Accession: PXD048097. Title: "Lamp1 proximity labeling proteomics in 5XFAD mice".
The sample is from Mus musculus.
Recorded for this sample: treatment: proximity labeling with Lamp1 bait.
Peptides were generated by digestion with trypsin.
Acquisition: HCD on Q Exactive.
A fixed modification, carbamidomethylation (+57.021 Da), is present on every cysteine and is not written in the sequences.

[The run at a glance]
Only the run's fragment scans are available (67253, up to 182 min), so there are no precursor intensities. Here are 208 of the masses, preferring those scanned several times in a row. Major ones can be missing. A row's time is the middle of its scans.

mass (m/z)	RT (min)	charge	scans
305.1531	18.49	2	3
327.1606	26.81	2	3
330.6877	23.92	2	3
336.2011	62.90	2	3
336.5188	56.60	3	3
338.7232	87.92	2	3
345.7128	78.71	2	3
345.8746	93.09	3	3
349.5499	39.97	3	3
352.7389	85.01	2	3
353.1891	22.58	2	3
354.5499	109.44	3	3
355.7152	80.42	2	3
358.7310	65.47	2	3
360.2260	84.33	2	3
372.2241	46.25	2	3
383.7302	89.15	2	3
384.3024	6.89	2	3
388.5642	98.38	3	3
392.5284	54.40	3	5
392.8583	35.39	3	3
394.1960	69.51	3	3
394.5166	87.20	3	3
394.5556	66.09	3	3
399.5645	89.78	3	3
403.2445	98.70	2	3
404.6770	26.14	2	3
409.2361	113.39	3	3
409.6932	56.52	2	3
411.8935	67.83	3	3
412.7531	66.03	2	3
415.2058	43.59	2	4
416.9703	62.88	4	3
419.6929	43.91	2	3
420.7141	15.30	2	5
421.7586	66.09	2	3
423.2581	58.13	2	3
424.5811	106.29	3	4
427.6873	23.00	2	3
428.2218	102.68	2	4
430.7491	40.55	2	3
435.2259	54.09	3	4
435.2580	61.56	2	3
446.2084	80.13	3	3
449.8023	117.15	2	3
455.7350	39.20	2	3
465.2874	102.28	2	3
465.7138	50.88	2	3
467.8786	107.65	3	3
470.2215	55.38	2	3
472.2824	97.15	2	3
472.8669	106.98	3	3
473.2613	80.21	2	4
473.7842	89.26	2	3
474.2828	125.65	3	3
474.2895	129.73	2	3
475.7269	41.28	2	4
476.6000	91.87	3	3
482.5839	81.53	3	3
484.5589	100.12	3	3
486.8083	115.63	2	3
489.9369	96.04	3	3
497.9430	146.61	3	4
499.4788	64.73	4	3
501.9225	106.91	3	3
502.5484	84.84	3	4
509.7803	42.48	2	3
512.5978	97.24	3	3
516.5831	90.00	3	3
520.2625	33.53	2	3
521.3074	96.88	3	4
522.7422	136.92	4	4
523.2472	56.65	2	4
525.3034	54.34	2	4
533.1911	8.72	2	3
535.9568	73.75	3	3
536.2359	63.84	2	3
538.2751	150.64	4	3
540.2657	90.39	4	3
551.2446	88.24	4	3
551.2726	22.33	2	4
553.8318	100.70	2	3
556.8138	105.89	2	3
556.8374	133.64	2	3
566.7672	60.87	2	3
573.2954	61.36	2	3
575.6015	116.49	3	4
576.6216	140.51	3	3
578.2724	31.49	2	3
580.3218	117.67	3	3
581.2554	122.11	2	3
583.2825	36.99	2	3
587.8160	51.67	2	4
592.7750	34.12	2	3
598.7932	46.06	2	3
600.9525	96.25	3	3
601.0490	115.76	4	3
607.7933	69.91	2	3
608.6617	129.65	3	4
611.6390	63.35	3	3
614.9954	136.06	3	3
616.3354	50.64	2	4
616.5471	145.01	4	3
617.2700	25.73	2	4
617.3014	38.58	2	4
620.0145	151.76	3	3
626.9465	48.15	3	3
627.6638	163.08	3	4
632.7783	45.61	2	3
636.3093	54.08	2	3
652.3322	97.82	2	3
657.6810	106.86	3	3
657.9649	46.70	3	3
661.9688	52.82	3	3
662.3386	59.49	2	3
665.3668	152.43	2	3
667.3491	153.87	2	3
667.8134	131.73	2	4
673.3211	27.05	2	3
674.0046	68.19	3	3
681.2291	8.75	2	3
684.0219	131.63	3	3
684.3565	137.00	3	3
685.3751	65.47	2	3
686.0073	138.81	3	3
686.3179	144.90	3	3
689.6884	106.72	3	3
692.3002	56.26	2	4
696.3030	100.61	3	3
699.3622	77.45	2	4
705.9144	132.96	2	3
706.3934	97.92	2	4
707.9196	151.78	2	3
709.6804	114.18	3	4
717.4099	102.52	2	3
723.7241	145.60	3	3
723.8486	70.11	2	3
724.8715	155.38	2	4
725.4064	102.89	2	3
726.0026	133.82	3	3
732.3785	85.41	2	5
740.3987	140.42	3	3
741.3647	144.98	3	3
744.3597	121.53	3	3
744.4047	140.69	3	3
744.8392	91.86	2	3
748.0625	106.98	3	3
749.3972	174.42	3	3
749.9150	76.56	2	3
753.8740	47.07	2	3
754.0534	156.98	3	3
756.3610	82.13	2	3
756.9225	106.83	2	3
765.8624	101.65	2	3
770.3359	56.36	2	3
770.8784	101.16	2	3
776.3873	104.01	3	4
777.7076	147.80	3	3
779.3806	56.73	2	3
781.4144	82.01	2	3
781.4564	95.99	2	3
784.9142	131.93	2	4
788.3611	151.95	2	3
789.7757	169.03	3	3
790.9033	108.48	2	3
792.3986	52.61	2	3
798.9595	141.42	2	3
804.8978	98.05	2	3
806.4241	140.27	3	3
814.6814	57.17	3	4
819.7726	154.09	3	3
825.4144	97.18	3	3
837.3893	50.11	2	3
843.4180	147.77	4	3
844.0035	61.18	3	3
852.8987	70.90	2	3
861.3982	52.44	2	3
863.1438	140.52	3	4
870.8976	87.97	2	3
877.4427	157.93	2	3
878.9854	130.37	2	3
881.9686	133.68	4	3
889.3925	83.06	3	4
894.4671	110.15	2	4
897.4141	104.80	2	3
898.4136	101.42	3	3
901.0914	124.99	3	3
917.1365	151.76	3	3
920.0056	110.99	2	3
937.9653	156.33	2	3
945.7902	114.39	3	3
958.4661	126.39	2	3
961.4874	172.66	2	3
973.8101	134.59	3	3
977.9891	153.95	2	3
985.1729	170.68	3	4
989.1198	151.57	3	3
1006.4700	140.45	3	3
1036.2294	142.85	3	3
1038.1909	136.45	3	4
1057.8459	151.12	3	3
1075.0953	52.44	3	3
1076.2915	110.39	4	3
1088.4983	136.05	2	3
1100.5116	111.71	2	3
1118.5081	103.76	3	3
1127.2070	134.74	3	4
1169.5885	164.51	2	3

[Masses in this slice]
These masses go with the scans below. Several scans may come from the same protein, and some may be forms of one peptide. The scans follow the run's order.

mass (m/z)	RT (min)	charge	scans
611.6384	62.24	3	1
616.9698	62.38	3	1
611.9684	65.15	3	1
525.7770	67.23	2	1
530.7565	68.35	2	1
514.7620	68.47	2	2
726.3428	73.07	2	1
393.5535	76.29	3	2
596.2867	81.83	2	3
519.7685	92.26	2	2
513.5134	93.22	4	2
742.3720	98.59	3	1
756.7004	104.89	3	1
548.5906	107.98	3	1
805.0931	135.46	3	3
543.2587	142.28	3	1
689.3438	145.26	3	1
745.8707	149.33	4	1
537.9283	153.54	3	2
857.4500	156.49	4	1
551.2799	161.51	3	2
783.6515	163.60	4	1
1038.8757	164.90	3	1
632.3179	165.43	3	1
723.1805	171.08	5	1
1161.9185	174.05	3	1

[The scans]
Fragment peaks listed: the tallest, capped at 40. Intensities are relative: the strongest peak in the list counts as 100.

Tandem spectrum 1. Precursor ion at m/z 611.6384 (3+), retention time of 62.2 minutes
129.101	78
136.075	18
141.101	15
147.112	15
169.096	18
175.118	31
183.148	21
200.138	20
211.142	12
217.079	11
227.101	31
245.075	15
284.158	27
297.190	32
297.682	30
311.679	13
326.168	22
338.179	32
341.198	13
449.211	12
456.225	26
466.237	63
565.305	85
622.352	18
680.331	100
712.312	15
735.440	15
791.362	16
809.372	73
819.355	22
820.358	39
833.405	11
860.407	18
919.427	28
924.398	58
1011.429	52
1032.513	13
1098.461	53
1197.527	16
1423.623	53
Top hit: LPAKPEVSSDEDVQYR - high
Protein: Trifunctional enzyme subunit alpha, mitochondrial (Hadha, Q8BMS1)
Ion assignments: {"immonium Y": 136.075, "internal-PA-28": 141.101, "internal-PA": 169.096, "y1": 175.118, "a2": 183.148, "internal-AK": 200.138, "b2": 211.142, "internal-DE-28": 217.079, "internal-PE": 227.101, "internal-DE": 245.075, "internal-PAK": 297.190, "internal-PEV": 326.168, "y2": 338.179, "y3-17": 449.211, "y3": 466.237, "y4": 565.305, "internal-PAKPEV": 622.352, "y5": 680.331, "y12(2+)": 712.312, "b7": 735.440, "y6-18": 791.362, "y6": 809.372, "y15(2+)": 860.407, "y7": 924.398, "y8": 1011.429, "y9": 1098.461, "y10": 1197.527, "y12": 1423.623}

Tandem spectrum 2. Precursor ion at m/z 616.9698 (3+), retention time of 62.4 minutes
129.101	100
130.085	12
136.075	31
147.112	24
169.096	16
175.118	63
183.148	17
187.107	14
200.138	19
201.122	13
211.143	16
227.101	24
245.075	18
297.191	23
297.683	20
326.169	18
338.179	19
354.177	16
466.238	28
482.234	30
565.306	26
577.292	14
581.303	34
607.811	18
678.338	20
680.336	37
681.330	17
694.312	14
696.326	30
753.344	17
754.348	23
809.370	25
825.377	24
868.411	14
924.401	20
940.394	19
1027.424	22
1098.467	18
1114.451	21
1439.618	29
Top hit: no reliable match

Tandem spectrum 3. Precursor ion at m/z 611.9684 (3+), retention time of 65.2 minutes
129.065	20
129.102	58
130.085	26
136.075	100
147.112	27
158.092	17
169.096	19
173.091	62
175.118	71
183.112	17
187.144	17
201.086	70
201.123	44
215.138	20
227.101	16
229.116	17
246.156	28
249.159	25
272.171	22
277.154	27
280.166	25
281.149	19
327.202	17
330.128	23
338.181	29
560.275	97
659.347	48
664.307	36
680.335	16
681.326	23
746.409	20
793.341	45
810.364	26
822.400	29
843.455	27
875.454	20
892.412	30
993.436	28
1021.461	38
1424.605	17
Relative to scan 1, the neutral mass is about 0.99 Da heavier. The peaks in common include scan 1's y1 and y2. Shifted by that mass: that scan's y5 to 681.326, y6 to 810.364, y12 to 1424.605.
Top hit: LPAKPEVSSDEDVQ[Deamidated]YR - medium
Protein: Trifunctional enzyme subunit alpha, mitochondrial (Hadha, Q8BMS1), if the peptide is right
Ion assignments: {"immonium Y": 136.075, "y1-17": 158.092, "y1": 175.118, "y2": 338.181, "y5": 681.326, "y6-17": 793.341, "y6": 810.364, "y12": 1424.605}

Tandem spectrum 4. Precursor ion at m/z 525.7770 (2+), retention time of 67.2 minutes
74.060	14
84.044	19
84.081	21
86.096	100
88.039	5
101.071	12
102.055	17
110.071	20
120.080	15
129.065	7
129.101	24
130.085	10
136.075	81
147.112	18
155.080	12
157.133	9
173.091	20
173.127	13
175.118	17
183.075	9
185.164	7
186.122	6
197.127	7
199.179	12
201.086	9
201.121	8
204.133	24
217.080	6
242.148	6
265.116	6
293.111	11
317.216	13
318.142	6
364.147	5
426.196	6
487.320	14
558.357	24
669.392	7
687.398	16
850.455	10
Top hit: EAYEAGLIGK - high
Protein: NADH dehydrogenase [ubiquinone] flavoprotein 1, mitochondrial (Ndufv1, Q91YT0)
Ion assignments: {"immonium E-18": 84.044, "immonium K-17": 84.081, "immonium L/I": 86.096, "internal-AG-28": 101.071, "a1": 102.055, "internal-AG": 129.065, "y1-18": 129.101, "y1-17": 130.085, "immonium Y": 136.075, "y1": 147.112, "a2": 173.091, "b2-18": 183.075, "y2-18": 186.122, "b2": 201.086, "y2": 204.133, "internal-AGL": 242.148, "internal-YE-28": 265.116, "internal-YE": 293.111, "y3": 317.216, "b3": 364.147, "y5": 487.320, "y6": 558.357, "y7-18": 669.392, "y7": 687.398, "y8": 850.455}

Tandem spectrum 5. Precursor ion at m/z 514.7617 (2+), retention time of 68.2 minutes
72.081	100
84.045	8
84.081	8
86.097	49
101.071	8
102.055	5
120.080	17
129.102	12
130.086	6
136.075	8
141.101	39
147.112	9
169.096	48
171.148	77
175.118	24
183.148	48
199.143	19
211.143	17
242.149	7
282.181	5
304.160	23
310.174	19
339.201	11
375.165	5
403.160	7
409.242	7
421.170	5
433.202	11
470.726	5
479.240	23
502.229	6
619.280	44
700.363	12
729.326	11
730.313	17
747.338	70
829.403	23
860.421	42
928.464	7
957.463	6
Top hit: APIQWEER - high
Protein: Isocitrate dehydrogenase [NAD] subunit alpha, mitochondrial (Idh3a, Q9D6R2)
Ion assignments: {"immonium E-18": 84.045, "immonium L/I": 86.097, "immonium Q": 101.071, "immonium E": 102.055, "a2": 141.101, "b2": 169.096, "y1": 175.118, "internal-PI-28": 183.148, "internal-PI": 211.143, "internal-IQ": 242.149, "b3": 282.181, "y2": 304.160, "internal-PIQ": 339.201, "y3": 433.202, "y7-17(2+)": 470.726, "y7(2+)": 479.240, "y4": 619.280, "y5-18": 729.326, "y5-17": 730.313, "y5": 747.338, "y6": 860.421}

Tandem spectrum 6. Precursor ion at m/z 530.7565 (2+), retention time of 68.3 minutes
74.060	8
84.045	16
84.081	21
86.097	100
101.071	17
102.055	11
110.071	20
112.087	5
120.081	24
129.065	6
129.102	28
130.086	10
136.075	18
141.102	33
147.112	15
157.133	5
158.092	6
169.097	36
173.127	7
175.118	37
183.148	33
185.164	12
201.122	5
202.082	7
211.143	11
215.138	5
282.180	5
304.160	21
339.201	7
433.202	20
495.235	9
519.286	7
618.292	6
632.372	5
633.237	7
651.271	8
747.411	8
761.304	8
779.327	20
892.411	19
Against scan 5, this peptide measures about 31.99 Da heavier. The peaks in common include scan 5's b2, b3, y1, y2 and y3. Moved by the same mass, divided by the ion's charge: that scan's y4 to 651.271, y5 to 779.327, y6 to 892.411, y7(2+) to 495.235.
Top hit: APIQW[Dioxidation]EER - fairly high
Protein: Isocitrate dehydrogenase [NAD] subunit alpha, mitochondrial (Idh3a, Q9D6R2)
Ion assignments: {"immonium E-18": 84.045, "immonium L/I": 86.097, "immonium Q": 101.071, "immonium E": 102.055, "immonium R-17": 112.087, "a2": 141.102, "y1-17": 158.092, "b2": 169.097, "y1": 175.118, "internal-PI-28": 183.148, "internal-PI": 211.143, "b3": 282.180, "y2": 304.160, "internal-PIQ": 339.201, "y3": 433.202, "y7(2+)": 495.235, "y4": 651.271, "y5": 779.327, "y6": 892.411}

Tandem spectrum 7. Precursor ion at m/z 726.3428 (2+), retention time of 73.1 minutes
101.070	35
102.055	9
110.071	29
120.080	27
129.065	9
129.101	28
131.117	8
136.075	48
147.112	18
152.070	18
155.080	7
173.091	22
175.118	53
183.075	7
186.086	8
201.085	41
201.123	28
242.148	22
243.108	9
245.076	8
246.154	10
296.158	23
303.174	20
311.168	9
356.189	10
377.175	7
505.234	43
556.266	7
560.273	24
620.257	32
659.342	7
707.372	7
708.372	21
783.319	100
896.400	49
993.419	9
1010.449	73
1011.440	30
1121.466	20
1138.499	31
Top hit: EALQNIYDQSDR - high
Protein: Dihydropyrimidinase-related protein 2 (Dpysl2, A0AAQ4VMY7)
Ion assignments: {"immonium Q": 101.070, "a1": 102.055, "immonium Y": 136.075, "a2": 173.091, "y1": 175.118, "b2-18": 183.075, "b2": 201.085, "internal-LQ": 242.148, "internal-QN": 243.108, "b3-18": 296.158, "internal-LQN": 356.189, "y3": 377.175, "y4": 505.234, "b5": 556.266, "y5": 620.257, "y6": 783.319, "y7": 896.400, "y8-17": 993.419, "y8": 1010.449, "y9-17": 1121.466, "y9": 1138.499}

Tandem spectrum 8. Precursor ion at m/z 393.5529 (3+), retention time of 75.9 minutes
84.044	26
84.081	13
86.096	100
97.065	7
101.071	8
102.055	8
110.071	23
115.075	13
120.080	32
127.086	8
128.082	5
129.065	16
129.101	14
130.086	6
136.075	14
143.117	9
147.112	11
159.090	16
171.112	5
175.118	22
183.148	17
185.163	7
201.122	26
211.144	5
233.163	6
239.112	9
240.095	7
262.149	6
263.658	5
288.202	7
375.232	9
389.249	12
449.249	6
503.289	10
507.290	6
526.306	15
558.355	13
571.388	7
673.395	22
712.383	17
Top hit: QQPIWHTLR - high
Protein: Uncharacterized protein KIAA0513 (Kiaa0513, Q8R0A7)
Ion assignments: {"immonium Q-17": 84.044, "immonium L/I": 86.096, "a1": 101.071, "immonium H": 110.071, "immonium W": 159.090, "y1": 175.118, "internal-PI-28": 183.148, "internal-PI": 211.144, "b2-18": 239.112, "b2-17": 240.095, "y4(2+)": 263.658, "y2": 288.202, "y3": 389.249, "b4-18": 449.249, "y4": 526.306, "y5": 712.383}

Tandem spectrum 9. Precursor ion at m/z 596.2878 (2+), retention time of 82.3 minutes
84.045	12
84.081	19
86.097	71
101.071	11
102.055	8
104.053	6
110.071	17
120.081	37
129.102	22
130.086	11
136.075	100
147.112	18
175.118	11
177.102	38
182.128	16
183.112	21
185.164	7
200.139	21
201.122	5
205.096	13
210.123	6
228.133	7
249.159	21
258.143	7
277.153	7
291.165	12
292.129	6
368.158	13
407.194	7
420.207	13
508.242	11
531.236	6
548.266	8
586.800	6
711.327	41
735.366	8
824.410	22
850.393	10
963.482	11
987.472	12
Top hit: GFYIYQEGSK - high
Protein: Trifunctional enzyme subunit alpha, mitochondrial (Hadha, Q8BMS1)
Ion assignments: {"immonium E-18": 84.045, "immonium K-17": 84.081, "immonium L/I": 86.097, "immonium Q": 101.071, "immonium E": 102.055, "immonium F": 120.081, "y1-18": 129.102, "y1-17": 130.086, "immonium Y": 136.075, "y1": 147.112, "a2": 177.102, "b2": 205.096, "internal-YI-28": 249.159, "internal-YI": 277.153, "y3": 291.165, "internal-YQ": 292.129, "b3": 368.158, "y4": 420.207, "y5-17": 531.236, "y5": 548.266, "y6": 711.327, "y7": 824.410, "y8": 987.472}
Likely interfering peptide: QVLDNLTMEK/2 at m/z 595.81, with b2 228.133, y3 407.194, y4 508.242, y6 735.366, y7 850.393, y8 963.482

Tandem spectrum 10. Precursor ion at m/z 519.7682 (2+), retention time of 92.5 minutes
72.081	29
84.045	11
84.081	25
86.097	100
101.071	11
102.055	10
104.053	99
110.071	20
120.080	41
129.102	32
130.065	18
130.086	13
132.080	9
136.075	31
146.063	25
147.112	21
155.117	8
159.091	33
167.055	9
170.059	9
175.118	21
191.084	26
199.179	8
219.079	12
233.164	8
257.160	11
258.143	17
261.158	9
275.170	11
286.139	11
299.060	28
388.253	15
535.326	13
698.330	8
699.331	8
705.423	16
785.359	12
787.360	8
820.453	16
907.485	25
Top hit: MSDGLFLQK - high
Protein: Isocitrate dehydrogenase [NAD] subunit alpha, mitochondrial (Idh3a, Q9D6R2)
Ion assignments: {"immonium Q-17": 84.045, "immonium K-17": 84.081, "immonium L/I": 86.097, "immonium Q": 101.071, "immonium M": 104.053, "immonium F": 120.080, "y1-18": 129.102, "y1-17": 130.086, "y1": 147.112, "a2": 191.084, "b2": 219.079, "internal-LF-28": 233.164, "y2-18": 257.160, "y2-17": 258.143, "internal-LF": 261.158, "y2": 275.170, "internal-DGL": 286.139, "y3": 388.253, "y4": 535.326, "y6": 705.423, "y7": 820.453, "y8": 907.485}

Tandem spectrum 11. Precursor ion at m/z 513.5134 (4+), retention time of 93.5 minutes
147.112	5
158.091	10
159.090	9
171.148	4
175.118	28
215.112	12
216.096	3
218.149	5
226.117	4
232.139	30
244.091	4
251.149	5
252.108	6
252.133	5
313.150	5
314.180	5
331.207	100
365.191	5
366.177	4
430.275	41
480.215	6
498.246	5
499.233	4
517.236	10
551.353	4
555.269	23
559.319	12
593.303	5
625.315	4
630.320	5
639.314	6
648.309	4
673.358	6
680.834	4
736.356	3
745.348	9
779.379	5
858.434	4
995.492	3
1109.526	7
Top hit: SDKWIDIHNPATNEVVGR - high
Protein: Methylmalonate-semialdehyde/malonate-semialdehyde dehydrogenase [acylating], mitochondrial (Aldh6a1, Q9EQ20)
Ion assignments: {"y1-17": 158.091, "immonium W": 159.090, "y1": 175.118, "y2-17": 215.112, "internal-TN": 216.096, "y2": 232.139, "internal-NE": 244.091, "internal-IH": 251.149, "internal-HN": 252.108, "b3-18": 313.150, "y3-17": 314.180, "y3": 331.207, "internal-IHN": 365.191, "internal-DIH": 366.177, "y4": 430.275, "internal-DIHN": 480.215, "b8(2+)": 498.246, "b4": 517.236, "b9(2+)": 555.269, "y5": 559.319, "b5": 630.320, "b11(2+)": 639.314, "y6": 673.358, "b12-18(2+)": 680.834, "b6": 745.348, "b7": 858.434, "b8": 995.492, "b9": 1109.526}

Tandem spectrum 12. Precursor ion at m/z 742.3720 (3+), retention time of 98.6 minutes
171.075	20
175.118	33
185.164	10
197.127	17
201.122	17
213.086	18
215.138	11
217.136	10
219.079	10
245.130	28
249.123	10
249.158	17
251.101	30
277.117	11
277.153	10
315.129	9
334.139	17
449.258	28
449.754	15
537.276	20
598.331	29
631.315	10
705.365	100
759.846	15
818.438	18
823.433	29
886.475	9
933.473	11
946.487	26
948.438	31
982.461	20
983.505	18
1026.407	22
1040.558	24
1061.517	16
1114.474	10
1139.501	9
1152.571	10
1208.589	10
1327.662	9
Top hit: YLHLAPQPADGEDLPAYQAR - fairly high
Protein: E3 ubiquitin-protein ligase RNF31 (Rnf31, Q924T7)
Ion assignments: {"y1": 175.118, "a2": 249.158, "b2": 277.153, "y4": 537.276, "b5": 598.331, "y6": 705.365, "y7": 818.438, "b7": 823.433, "y8": 933.473}

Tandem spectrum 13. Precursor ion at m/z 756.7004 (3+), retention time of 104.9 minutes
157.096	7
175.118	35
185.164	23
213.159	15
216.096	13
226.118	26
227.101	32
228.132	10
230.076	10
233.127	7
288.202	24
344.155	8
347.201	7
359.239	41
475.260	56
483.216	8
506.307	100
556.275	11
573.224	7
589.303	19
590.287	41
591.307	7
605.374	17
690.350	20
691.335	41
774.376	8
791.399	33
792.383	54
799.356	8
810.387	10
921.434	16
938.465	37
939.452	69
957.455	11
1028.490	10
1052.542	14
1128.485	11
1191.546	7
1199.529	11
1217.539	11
Top hit: IVNDNPYGNGTAIFTTN[Deamidated]GATAR - medium; else IVNDNPYGN[Deamidated]GTAIFTTNGATAR - very low
Protein: Methylmalonate-semialdehyde/malonate-semialdehyde dehydrogenase [acylating], mitochondrial (Aldh6a1, Q9EQ20)
Ion assignments, assuming the first: {"y1": 175.118, "a2": 185.164, "b2": 213.159, "internal-ND": 230.076, "internal-NGTA": 344.155, "y3": 347.201, "y5": 475.260, "b5": 556.275, "y6": 590.287, "y7": 691.335, "y8-18": 774.376, "y8": 792.383, "b7-17": 799.356, "y9-18": 921.434, "y9": 939.452, "y10": 1052.542, "b11-17": 1128.485, "b12-17": 1199.529}

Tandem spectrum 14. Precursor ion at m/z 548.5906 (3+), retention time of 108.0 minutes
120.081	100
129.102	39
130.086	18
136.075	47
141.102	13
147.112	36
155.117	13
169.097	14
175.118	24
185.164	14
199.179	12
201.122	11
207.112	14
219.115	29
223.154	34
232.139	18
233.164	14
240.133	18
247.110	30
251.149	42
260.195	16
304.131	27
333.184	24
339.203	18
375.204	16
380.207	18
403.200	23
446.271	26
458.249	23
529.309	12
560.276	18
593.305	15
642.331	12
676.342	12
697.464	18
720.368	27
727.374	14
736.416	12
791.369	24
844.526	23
Top hit: M[Oxidation]VGVPAAFDM[Dioxidation]MLTGR - low; else M[Oxidation]VGVPAAFDMM[Dioxidation]LTGR - very low
Protein: Trifunctional enzyme subunit alpha, mitochondrial (Hadha, Q8BMS1)
Ion assignments, assuming the first: {"immonium F": 120.081, "y1": 175.118, "a2": 219.115, "y2": 232.139, "b3-64": 240.133, "b2": 247.110, "b3": 304.131, "y3": 333.184, "b4-64": 339.203, "a4": 375.204, "b4": 403.200, "y4": 446.271, "b7": 642.331}

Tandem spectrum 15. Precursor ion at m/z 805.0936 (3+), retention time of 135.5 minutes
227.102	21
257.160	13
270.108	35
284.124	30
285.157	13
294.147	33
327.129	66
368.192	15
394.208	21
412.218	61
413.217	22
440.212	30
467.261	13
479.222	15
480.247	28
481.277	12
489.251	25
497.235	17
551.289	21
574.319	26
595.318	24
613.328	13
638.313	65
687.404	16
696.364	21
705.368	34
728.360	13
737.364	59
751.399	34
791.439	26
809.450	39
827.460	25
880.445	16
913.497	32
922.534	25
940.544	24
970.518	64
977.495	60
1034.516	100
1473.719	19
Top hit: AGGVQTVTLIPGDGIGPEISASVM[Oxidation]K - high
Protein: Isocitrate dehydrogenase [NAD] subunit alpha, mitochondrial (Idh3a, Q9D6R2)
Ion assignments: {"internal-PE": 227.102, "a4": 257.160, "internal-PGD": 270.108, "internal-GPE": 284.124, "b4": 285.157, "y2": 294.147, "internal-PGDG": 327.129, "b5": 413.217, "internal-PGDGI": 440.212, "y4": 480.247, "y9(2+)": 489.251, "b6-17": 497.235, "y5": 551.289, "y6-64": 574.319, "b7-18": 595.318, "b7": 613.328, "y6": 638.313, "y7-64": 687.404, "b8-18": 696.364, "y15-64(2+)": 705.368, "y15-18(2+)": 728.360, "y15(2+)": 737.364, "y7": 751.399, "b9-18": 809.450, "b9": 827.460, "y8": 880.445, "y9-64": 913.497, "b10-18": 922.534, "b10": 940.544, "y10-64": 970.518, "y9": 977.495, "y10": 1034.516, "y15": 1473.719}

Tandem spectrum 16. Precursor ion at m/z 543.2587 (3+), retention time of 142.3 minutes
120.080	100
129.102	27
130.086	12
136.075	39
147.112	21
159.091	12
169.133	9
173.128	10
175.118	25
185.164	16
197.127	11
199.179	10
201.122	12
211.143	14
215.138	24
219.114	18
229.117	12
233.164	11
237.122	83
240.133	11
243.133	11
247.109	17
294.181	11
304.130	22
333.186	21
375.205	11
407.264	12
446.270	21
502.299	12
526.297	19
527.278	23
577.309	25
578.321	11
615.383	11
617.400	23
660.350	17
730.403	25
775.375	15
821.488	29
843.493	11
Top hit: M[Oxidation]VGVPAAFDM[Oxidation]MLTGR - fairly high
Protein: Trifunctional enzyme subunit alpha, mitochondrial (Hadha, Q8BMS1)
Ion assignments: {"immonium F": 120.080, "y1": 175.118, "a2": 219.114, "b3-64": 240.133, "b2": 247.109, "b3": 304.130, "y3": 333.186, "y4": 446.270, "y5": 577.309, "y6-64": 660.350, "y7-64": 775.375}

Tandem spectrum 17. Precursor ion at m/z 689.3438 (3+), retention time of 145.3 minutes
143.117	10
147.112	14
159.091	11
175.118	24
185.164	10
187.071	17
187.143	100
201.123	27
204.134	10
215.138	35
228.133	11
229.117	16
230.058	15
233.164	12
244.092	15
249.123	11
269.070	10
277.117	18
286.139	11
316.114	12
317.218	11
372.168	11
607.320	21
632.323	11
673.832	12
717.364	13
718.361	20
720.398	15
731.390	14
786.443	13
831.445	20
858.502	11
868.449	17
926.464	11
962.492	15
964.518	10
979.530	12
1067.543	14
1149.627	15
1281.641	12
Top hit: TLADEVGVDVAQHVAEDLGK - fairly high
Protein: Trifunctional enzyme subunit alpha, mitochondrial (Hadha, Q8BMS1)
Ion assignments: {"y1": 147.112, "a2": 187.143, "y2": 204.134, "b2": 215.138, "internal-EVG": 286.139, "internal-ADE": 316.114, "y3": 317.218, "y6": 632.323, "y7": 731.390, "y8": 868.449, "y10": 1067.543, "y12": 1281.641}

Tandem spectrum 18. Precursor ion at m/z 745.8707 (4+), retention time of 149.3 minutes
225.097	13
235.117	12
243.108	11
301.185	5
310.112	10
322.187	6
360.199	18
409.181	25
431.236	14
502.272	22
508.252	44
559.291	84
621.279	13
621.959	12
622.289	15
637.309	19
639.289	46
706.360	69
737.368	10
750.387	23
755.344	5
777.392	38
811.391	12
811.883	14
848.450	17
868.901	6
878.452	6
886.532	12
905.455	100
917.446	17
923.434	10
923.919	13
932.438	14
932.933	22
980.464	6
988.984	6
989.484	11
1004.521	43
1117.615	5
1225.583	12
Top hit: N[Deamidated]HGVVMPDANKENTLNQLVGAAFGAAGQR - fairly high
Protein: Methylmalonate-semialdehyde/malonate-semialdehyde dehydrogenase [acylating], mitochondrial (Aldh6a1, Q9EQ20)
Ion assignments: {"a2": 225.097, "internal-NQ": 243.108, "b3": 310.112, "y3": 360.199, "b4": 409.181, "y4": 431.236, "y5": 502.272, "b5": 508.252, "y6": 559.291, "b6-18": 621.279, "b17(3+)": 621.959, "b17(3+)+i": 622.289, "b6": 639.289, "y7": 706.360, "y8": 777.392, "b15(2+)": 811.391, "y9": 848.450, "y10": 905.455, "b17-18(2+)": 923.434, "b17-17(2+)": 923.919, "b17(2+)": 932.438, "b17(2+)+i": 932.933, "b18-17(2+)": 980.464, "b18(2+)": 988.984, "b18(2+)+i": 989.484, "y11": 1004.521, "y12": 1117.615}

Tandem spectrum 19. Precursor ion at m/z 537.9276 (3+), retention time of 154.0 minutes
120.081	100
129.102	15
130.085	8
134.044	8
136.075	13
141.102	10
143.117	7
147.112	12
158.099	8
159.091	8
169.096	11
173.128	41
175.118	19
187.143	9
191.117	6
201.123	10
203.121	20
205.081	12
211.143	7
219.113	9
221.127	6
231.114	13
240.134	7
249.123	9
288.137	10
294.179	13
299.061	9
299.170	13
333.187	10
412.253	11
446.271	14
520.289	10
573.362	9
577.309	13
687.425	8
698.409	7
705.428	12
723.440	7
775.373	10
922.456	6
Compared with scan 16, the neutral mass is about 15.99 Da lighter. Recurring here: scan 16's y1, y3, y4 and y5. Moved by the same mass: that scan's b2 to 231.114, b3 to 288.137.
Top hit: MVGVPAAFDM[Oxidation]MLTGR - fairly high
Protein: Trifunctional enzyme subunit alpha, mitochondrial (Hadha, Q8BMS1)
Ion assignments: {"immonium F": 120.081, "y1": 175.118, "a2": 203.121, "b2": 231.114, "internal-PAA": 240.134, "b3": 288.137, "y3": 333.187, "y4": 446.271, "y5": 577.309, "y7-64": 775.373}

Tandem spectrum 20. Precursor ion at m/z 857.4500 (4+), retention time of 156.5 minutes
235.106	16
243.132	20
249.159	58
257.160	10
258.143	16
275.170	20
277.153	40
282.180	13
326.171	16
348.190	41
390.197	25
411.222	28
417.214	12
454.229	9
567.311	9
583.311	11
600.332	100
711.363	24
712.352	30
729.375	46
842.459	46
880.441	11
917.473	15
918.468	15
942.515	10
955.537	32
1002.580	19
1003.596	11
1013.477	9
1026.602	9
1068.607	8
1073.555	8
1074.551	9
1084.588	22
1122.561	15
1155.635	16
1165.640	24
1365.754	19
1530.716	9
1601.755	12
Top hit: YIAIASTTVETAEPEKEVEPALELLEPIDQK - fairly high
Protein: Rab GDP dissociation inhibitor alpha (Gdi1, P50396)
Ion assignments: {"internal-LE": 243.132, "a2": 249.159, "y2-18": 257.160, "y2-17": 258.143, "y2": 275.170, "b2": 277.153, "internal-PAL": 282.180, "internal-VEP": 326.171, "b3": 348.190, "y3": 390.197, "internal-EPAL": 411.222, "internal-PIDQ": 454.229, "y5-17": 583.311, "y5": 600.332, "y6-18": 711.363, "y6-17": 712.352, "y6": 729.375, "y7": 842.459, "y8": 955.537, "y9": 1084.588, "y12": 1365.754}

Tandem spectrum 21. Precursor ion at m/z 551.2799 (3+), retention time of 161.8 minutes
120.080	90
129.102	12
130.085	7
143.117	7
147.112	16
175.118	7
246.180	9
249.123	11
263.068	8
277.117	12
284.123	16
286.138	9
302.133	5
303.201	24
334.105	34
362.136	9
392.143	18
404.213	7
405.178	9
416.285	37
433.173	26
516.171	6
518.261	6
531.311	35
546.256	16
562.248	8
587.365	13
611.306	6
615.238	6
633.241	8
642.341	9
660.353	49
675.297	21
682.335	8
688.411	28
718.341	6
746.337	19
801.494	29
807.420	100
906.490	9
Top hit: ADM[Oxidation]VIEAVFEDLGVK - high
Protein: Trifunctional enzyme subunit alpha, mitochondrial (Hadha, Q8BMS1)
Ion assignments: {"immonium F": 120.080, "y1-18": 129.102, "y1-17": 130.085, "y1": 147.112, "y2": 246.180, "internal-FE-28": 249.123, "internal-DM[Oxidation]": 263.068, "internal-FE": 277.117, "internal-DLG": 286.138, "y3": 303.201, "b3": 334.105, "internal-DM[Oxidation]V": 362.136, "internal-FED": 392.143, "y7(2+)": 404.213, "a4": 405.178, "y4": 416.285, "b4": 433.173, "a5": 518.261, "y5": 531.311, "b5": 546.256, "y6-18": 642.341, "y6": 660.353, "b6": 675.297, "b7-64": 682.335, "a7": 718.341, "b7": 746.337, "y7": 807.420, "y8": 906.490}

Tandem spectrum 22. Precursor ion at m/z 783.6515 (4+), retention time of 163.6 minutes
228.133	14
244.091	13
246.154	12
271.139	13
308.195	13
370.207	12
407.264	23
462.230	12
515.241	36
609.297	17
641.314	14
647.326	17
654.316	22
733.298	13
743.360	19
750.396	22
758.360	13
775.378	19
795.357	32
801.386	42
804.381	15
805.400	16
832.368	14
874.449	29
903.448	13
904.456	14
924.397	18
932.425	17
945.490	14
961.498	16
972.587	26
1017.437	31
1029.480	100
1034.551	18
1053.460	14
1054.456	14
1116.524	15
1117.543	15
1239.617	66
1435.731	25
Top hit: YAHM[Oxidation]VDVGQVGVNVPIPVPLPMFSFTGSR via the M+1 peak - fairly high
Protein: Methylmalonate-semialdehyde/malonate-semialdehyde dehydrogenase [acylating], mitochondrial (Aldh6a1, Q9EQ20)
Ion assignments: {"internal-QV": 228.133, "internal-GVN": 271.139, "internal-PIP": 308.195, "internal-VGVN": 370.207, "internal-VPIP": 407.264, "y9(2+)": 515.241, "y6": 654.316, "b6": 733.298, "b14(2+)": 743.360, "y7": 801.386, "b7": 832.368, "y8": 932.425, "b9": 1017.437, "y9": 1029.480, "b10": 1116.524, "y11": 1239.617, "y13": 1435.731}

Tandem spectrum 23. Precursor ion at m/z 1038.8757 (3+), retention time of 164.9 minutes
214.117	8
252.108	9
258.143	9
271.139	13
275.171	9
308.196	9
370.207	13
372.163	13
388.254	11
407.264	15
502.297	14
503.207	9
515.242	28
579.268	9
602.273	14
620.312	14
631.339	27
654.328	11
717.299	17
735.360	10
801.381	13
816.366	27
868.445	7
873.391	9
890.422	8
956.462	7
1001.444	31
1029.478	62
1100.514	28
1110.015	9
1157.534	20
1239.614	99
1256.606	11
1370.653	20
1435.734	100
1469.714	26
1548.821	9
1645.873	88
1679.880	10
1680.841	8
Top hit: YAHMVDVGQVGVNVPIPVPLPMFSFTGSR - fairly high
Protein: Methylmalonate-semialdehyde/malonate-semialdehyde dehydrogenase [acylating], mitochondrial (Aldh6a1, Q9EQ20)
Ion assignments: {"internal-VN": 214.117, "b4(2+)": 252.108, "internal-GVN": 271.139, "internal-PIP": 308.196, "internal-VGVN": 370.207, "b3": 372.163, "internal-VPIP": 407.264, "b4": 503.207, "y9(2+)": 515.242, "b11(2+)": 579.268, "b5": 602.273, "y11(2+)": 620.312, "b6": 717.299, "b14(2+)": 735.360, "y7": 801.381, "b7": 816.366, "b8": 873.391, "b9": 1001.444, "y9": 1029.478, "b10": 1100.514, "b11": 1157.534, "y11": 1239.614, "b12": 1256.606, "b13": 1370.653, "y13": 1435.734, "b14": 1469.714, "y14": 1548.821, "y15": 1645.873}

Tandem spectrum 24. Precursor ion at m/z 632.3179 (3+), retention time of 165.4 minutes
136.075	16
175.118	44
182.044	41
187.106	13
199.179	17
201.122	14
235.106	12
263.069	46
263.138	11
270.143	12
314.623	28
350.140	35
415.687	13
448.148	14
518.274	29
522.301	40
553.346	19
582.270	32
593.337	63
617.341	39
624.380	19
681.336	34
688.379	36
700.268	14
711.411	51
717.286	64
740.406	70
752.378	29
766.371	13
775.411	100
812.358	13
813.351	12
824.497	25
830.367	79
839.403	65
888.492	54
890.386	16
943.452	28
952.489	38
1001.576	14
Top hit: DM[Oxidation]ANPTALLLSAVM[Dioxidation]MLR - low; else DM[Oxidation]ANPTALLLSAVMM[Dioxidation]LR - very low
Protein: Isocitrate dehydrogenase [NAD] subunit alpha, mitochondrial (Idh3a, Q9D6R2)
Ion assignments, assuming the first: {"y1": 175.118, "b2": 263.069, "internal-PTA": 270.143, "b4": 448.148, "y4": 582.270, "y5": 681.336, "b7": 717.286, "y6": 752.378, "b8-64": 766.371, "b8-18": 812.358, "b8-17": 813.351, "b8": 830.367, "y7": 839.403, "b9": 943.452, "y8": 952.489}

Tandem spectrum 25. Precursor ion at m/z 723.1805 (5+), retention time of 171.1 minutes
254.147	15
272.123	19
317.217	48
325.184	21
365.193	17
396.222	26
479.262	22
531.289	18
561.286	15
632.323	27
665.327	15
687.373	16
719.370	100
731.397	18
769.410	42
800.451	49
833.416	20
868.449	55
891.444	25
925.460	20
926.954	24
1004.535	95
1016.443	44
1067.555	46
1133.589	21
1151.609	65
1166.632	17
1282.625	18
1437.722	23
Relative to scan 17, the neutral mass is about 1545.86 Da heavier. Shared peaks include scan 17's y3, y6, y7, y8 and y10.
Top hit: KLDALTTGFGFPVGAATLADEVGVDVAQHVAEDLGK - fairly high
Protein: Trifunctional enzyme subunit alpha, mitochondrial (Hadha, Q8BMS1)
Ion assignments: {"internal-PVG": 254.147, "internal-GVD": 272.123, "y3": 317.217, "internal-PVGA": 325.184, "internal-QHV": 365.193, "internal-PVGAA": 396.222, "y5": 561.286, "y6": 632.323, "y14(2+)": 719.370, "y7": 731.397, "b8": 800.451, "y16(2+)": 833.416, "y8": 868.449, "b10": 1004.535, "y10": 1067.555, "b11-18": 1133.589, "b11": 1151.609, "y14": 1437.722}

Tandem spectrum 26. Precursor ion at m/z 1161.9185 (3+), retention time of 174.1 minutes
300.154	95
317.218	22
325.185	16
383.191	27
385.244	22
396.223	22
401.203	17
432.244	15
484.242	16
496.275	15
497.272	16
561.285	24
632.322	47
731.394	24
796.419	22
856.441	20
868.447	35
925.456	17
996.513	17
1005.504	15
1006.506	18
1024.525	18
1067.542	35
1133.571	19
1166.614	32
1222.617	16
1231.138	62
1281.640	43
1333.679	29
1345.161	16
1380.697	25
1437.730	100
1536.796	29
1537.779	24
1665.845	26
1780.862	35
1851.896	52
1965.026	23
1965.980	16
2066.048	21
Against scan 25, this peptide measures about 128.13 Da lighter. Recurring here: that scan's y3, y5, y6, y7, y8, y10 and y14.
Top hit: LDALTTGFGFPVGAATLADEVGVDVAQHVAEDLGK - fairly high
Protein: Trifunctional enzyme subunit alpha, mitochondrial (Hadha, Q8BMS1)
Ion assignments: {"b3": 300.154, "y3": 317.218, "internal-PVGA": 325.185, "internal-PVGAA": 396.223, "internal-DALT": 401.203, "y4": 432.244, "b5-18": 496.275, "internal-PVGAAT": 497.272, "y5": 561.285, "y6": 632.322, "y7": 731.394, "y8": 868.447, "y9": 996.513, "b10-18": 1005.504, "b10-18+i": 1006.506, "y20-18(2+)": 1024.525, "y10": 1067.542, "y11": 1166.614, "y25-17(2+)": 1222.617, "y25(2+)": 1231.138, "y12": 1281.640, "y13": 1380.697, "y14": 1437.730, "y15": 1536.796, "y16": 1665.845, "y17": 1780.862, "y18": 1851.896, "y20": 2066.048}

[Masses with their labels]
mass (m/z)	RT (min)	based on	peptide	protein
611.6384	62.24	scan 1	LPAKPEVSSDEDVQYR	Hadha
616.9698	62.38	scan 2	unlabelled	-
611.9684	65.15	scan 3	LPAKPEVSSDEDVQ[Deamidated]YR (uncertain)	Hadha, if the peptide is right
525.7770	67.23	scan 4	EAYEAGLIGK	Ndufv1
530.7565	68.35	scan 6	APIQW[Dioxidation]EER	Idh3a
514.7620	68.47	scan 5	APIQWEER	Idh3a
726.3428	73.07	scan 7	EALQNIYDQSDR	Dpysl2
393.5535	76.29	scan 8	QQPIWHTLR	Kiaa0513
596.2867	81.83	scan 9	GFYIYQEGSK	Hadha
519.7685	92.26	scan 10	MSDGLFLQK	Idh3a
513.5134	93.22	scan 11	SDKWIDIHNPATNEVVGR	Aldh6a1
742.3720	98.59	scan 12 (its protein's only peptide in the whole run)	YLHLAPQPADGEDLPAYQAR	Rnf31 (rests on one peptide)
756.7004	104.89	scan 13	IVNDNPYGNGTAIFTTN[Deamidated]GATAR (site uncertain)	Aldh6a1
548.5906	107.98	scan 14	M[Oxidation]VGVPAAFDM[Dioxidation]MLTGR (site uncertain)	Hadha
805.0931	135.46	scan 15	AGGVQTVTLIPGDGIGPEISASVM[Oxidation]K	Idh3a
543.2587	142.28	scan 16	M[Oxidation]VGVPAAFDM[Oxidation]MLTGR	Hadha
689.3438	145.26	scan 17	TLADEVGVDVAQHVAEDLGK	Hadha
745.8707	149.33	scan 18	N[Deamidated]HGVVMPDANKENTLNQLVGAAFGAAGQR	Aldh6a1
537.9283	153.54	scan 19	MVGVPAAFDM[Oxidation]MLTGR	Hadha
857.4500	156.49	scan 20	YIAIASTTVETAEPEKEVEPALELLEPIDQK	Gdi1
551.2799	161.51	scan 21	ADM[Oxidation]VIEAVFEDLGVK	Hadha
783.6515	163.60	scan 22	YAHM[Oxidation]VDVGQVGVNVPIPVPLPMFSFTGSR via the M+1 peak	Aldh6a1
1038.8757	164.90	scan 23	YAHMVDVGQVGVNVPIPVPLPMFSFTGSR	Aldh6a1
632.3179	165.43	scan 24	DM[Oxidation]ANPTALLLSAVM[Dioxidation]MLR (site uncertain)	Idh3a
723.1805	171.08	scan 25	KLDALTTGFGFPVGAATLADEVGVDVAQHVAEDLGK	Hadha
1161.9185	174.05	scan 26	LDALTTGFGFPVGAATLADEVGVDVAQHVAEDLGK	Hadha

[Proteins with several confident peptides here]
- Scans 1, 9, 14, 16, 17, 19, 21, 25 and 26: 7 peptides of Trifunctional enzyme subunit alpha, mitochondrial (Hadha, Q8BMS1). These scans cover residues 191-205, 441-455, 570-605, 635-644 and 661-676 of its 763 residues. Scan 3 may belong here too.
- Scans 5, 6, 10, 15 and 24: 4 peptides of Isocitrate dehydrogenase [NAD] subunit alpha, mitochondrial (Idh3a, Q9D6R2). These scans cover residues 28-52, 59-66, 206-214 and 300-316 of its 366 residues.
- Scans 11, 13, 18, 22 and 23: 4 peptides of Methylmalonate-semialdehyde/malonate-semialdehyde dehydrogenase [acylating], mitochondrial (Aldh6a1, Q9EQ20). These scans cover residues 53-70, 288-316, 437-458 and 460-488 of its 535 residues.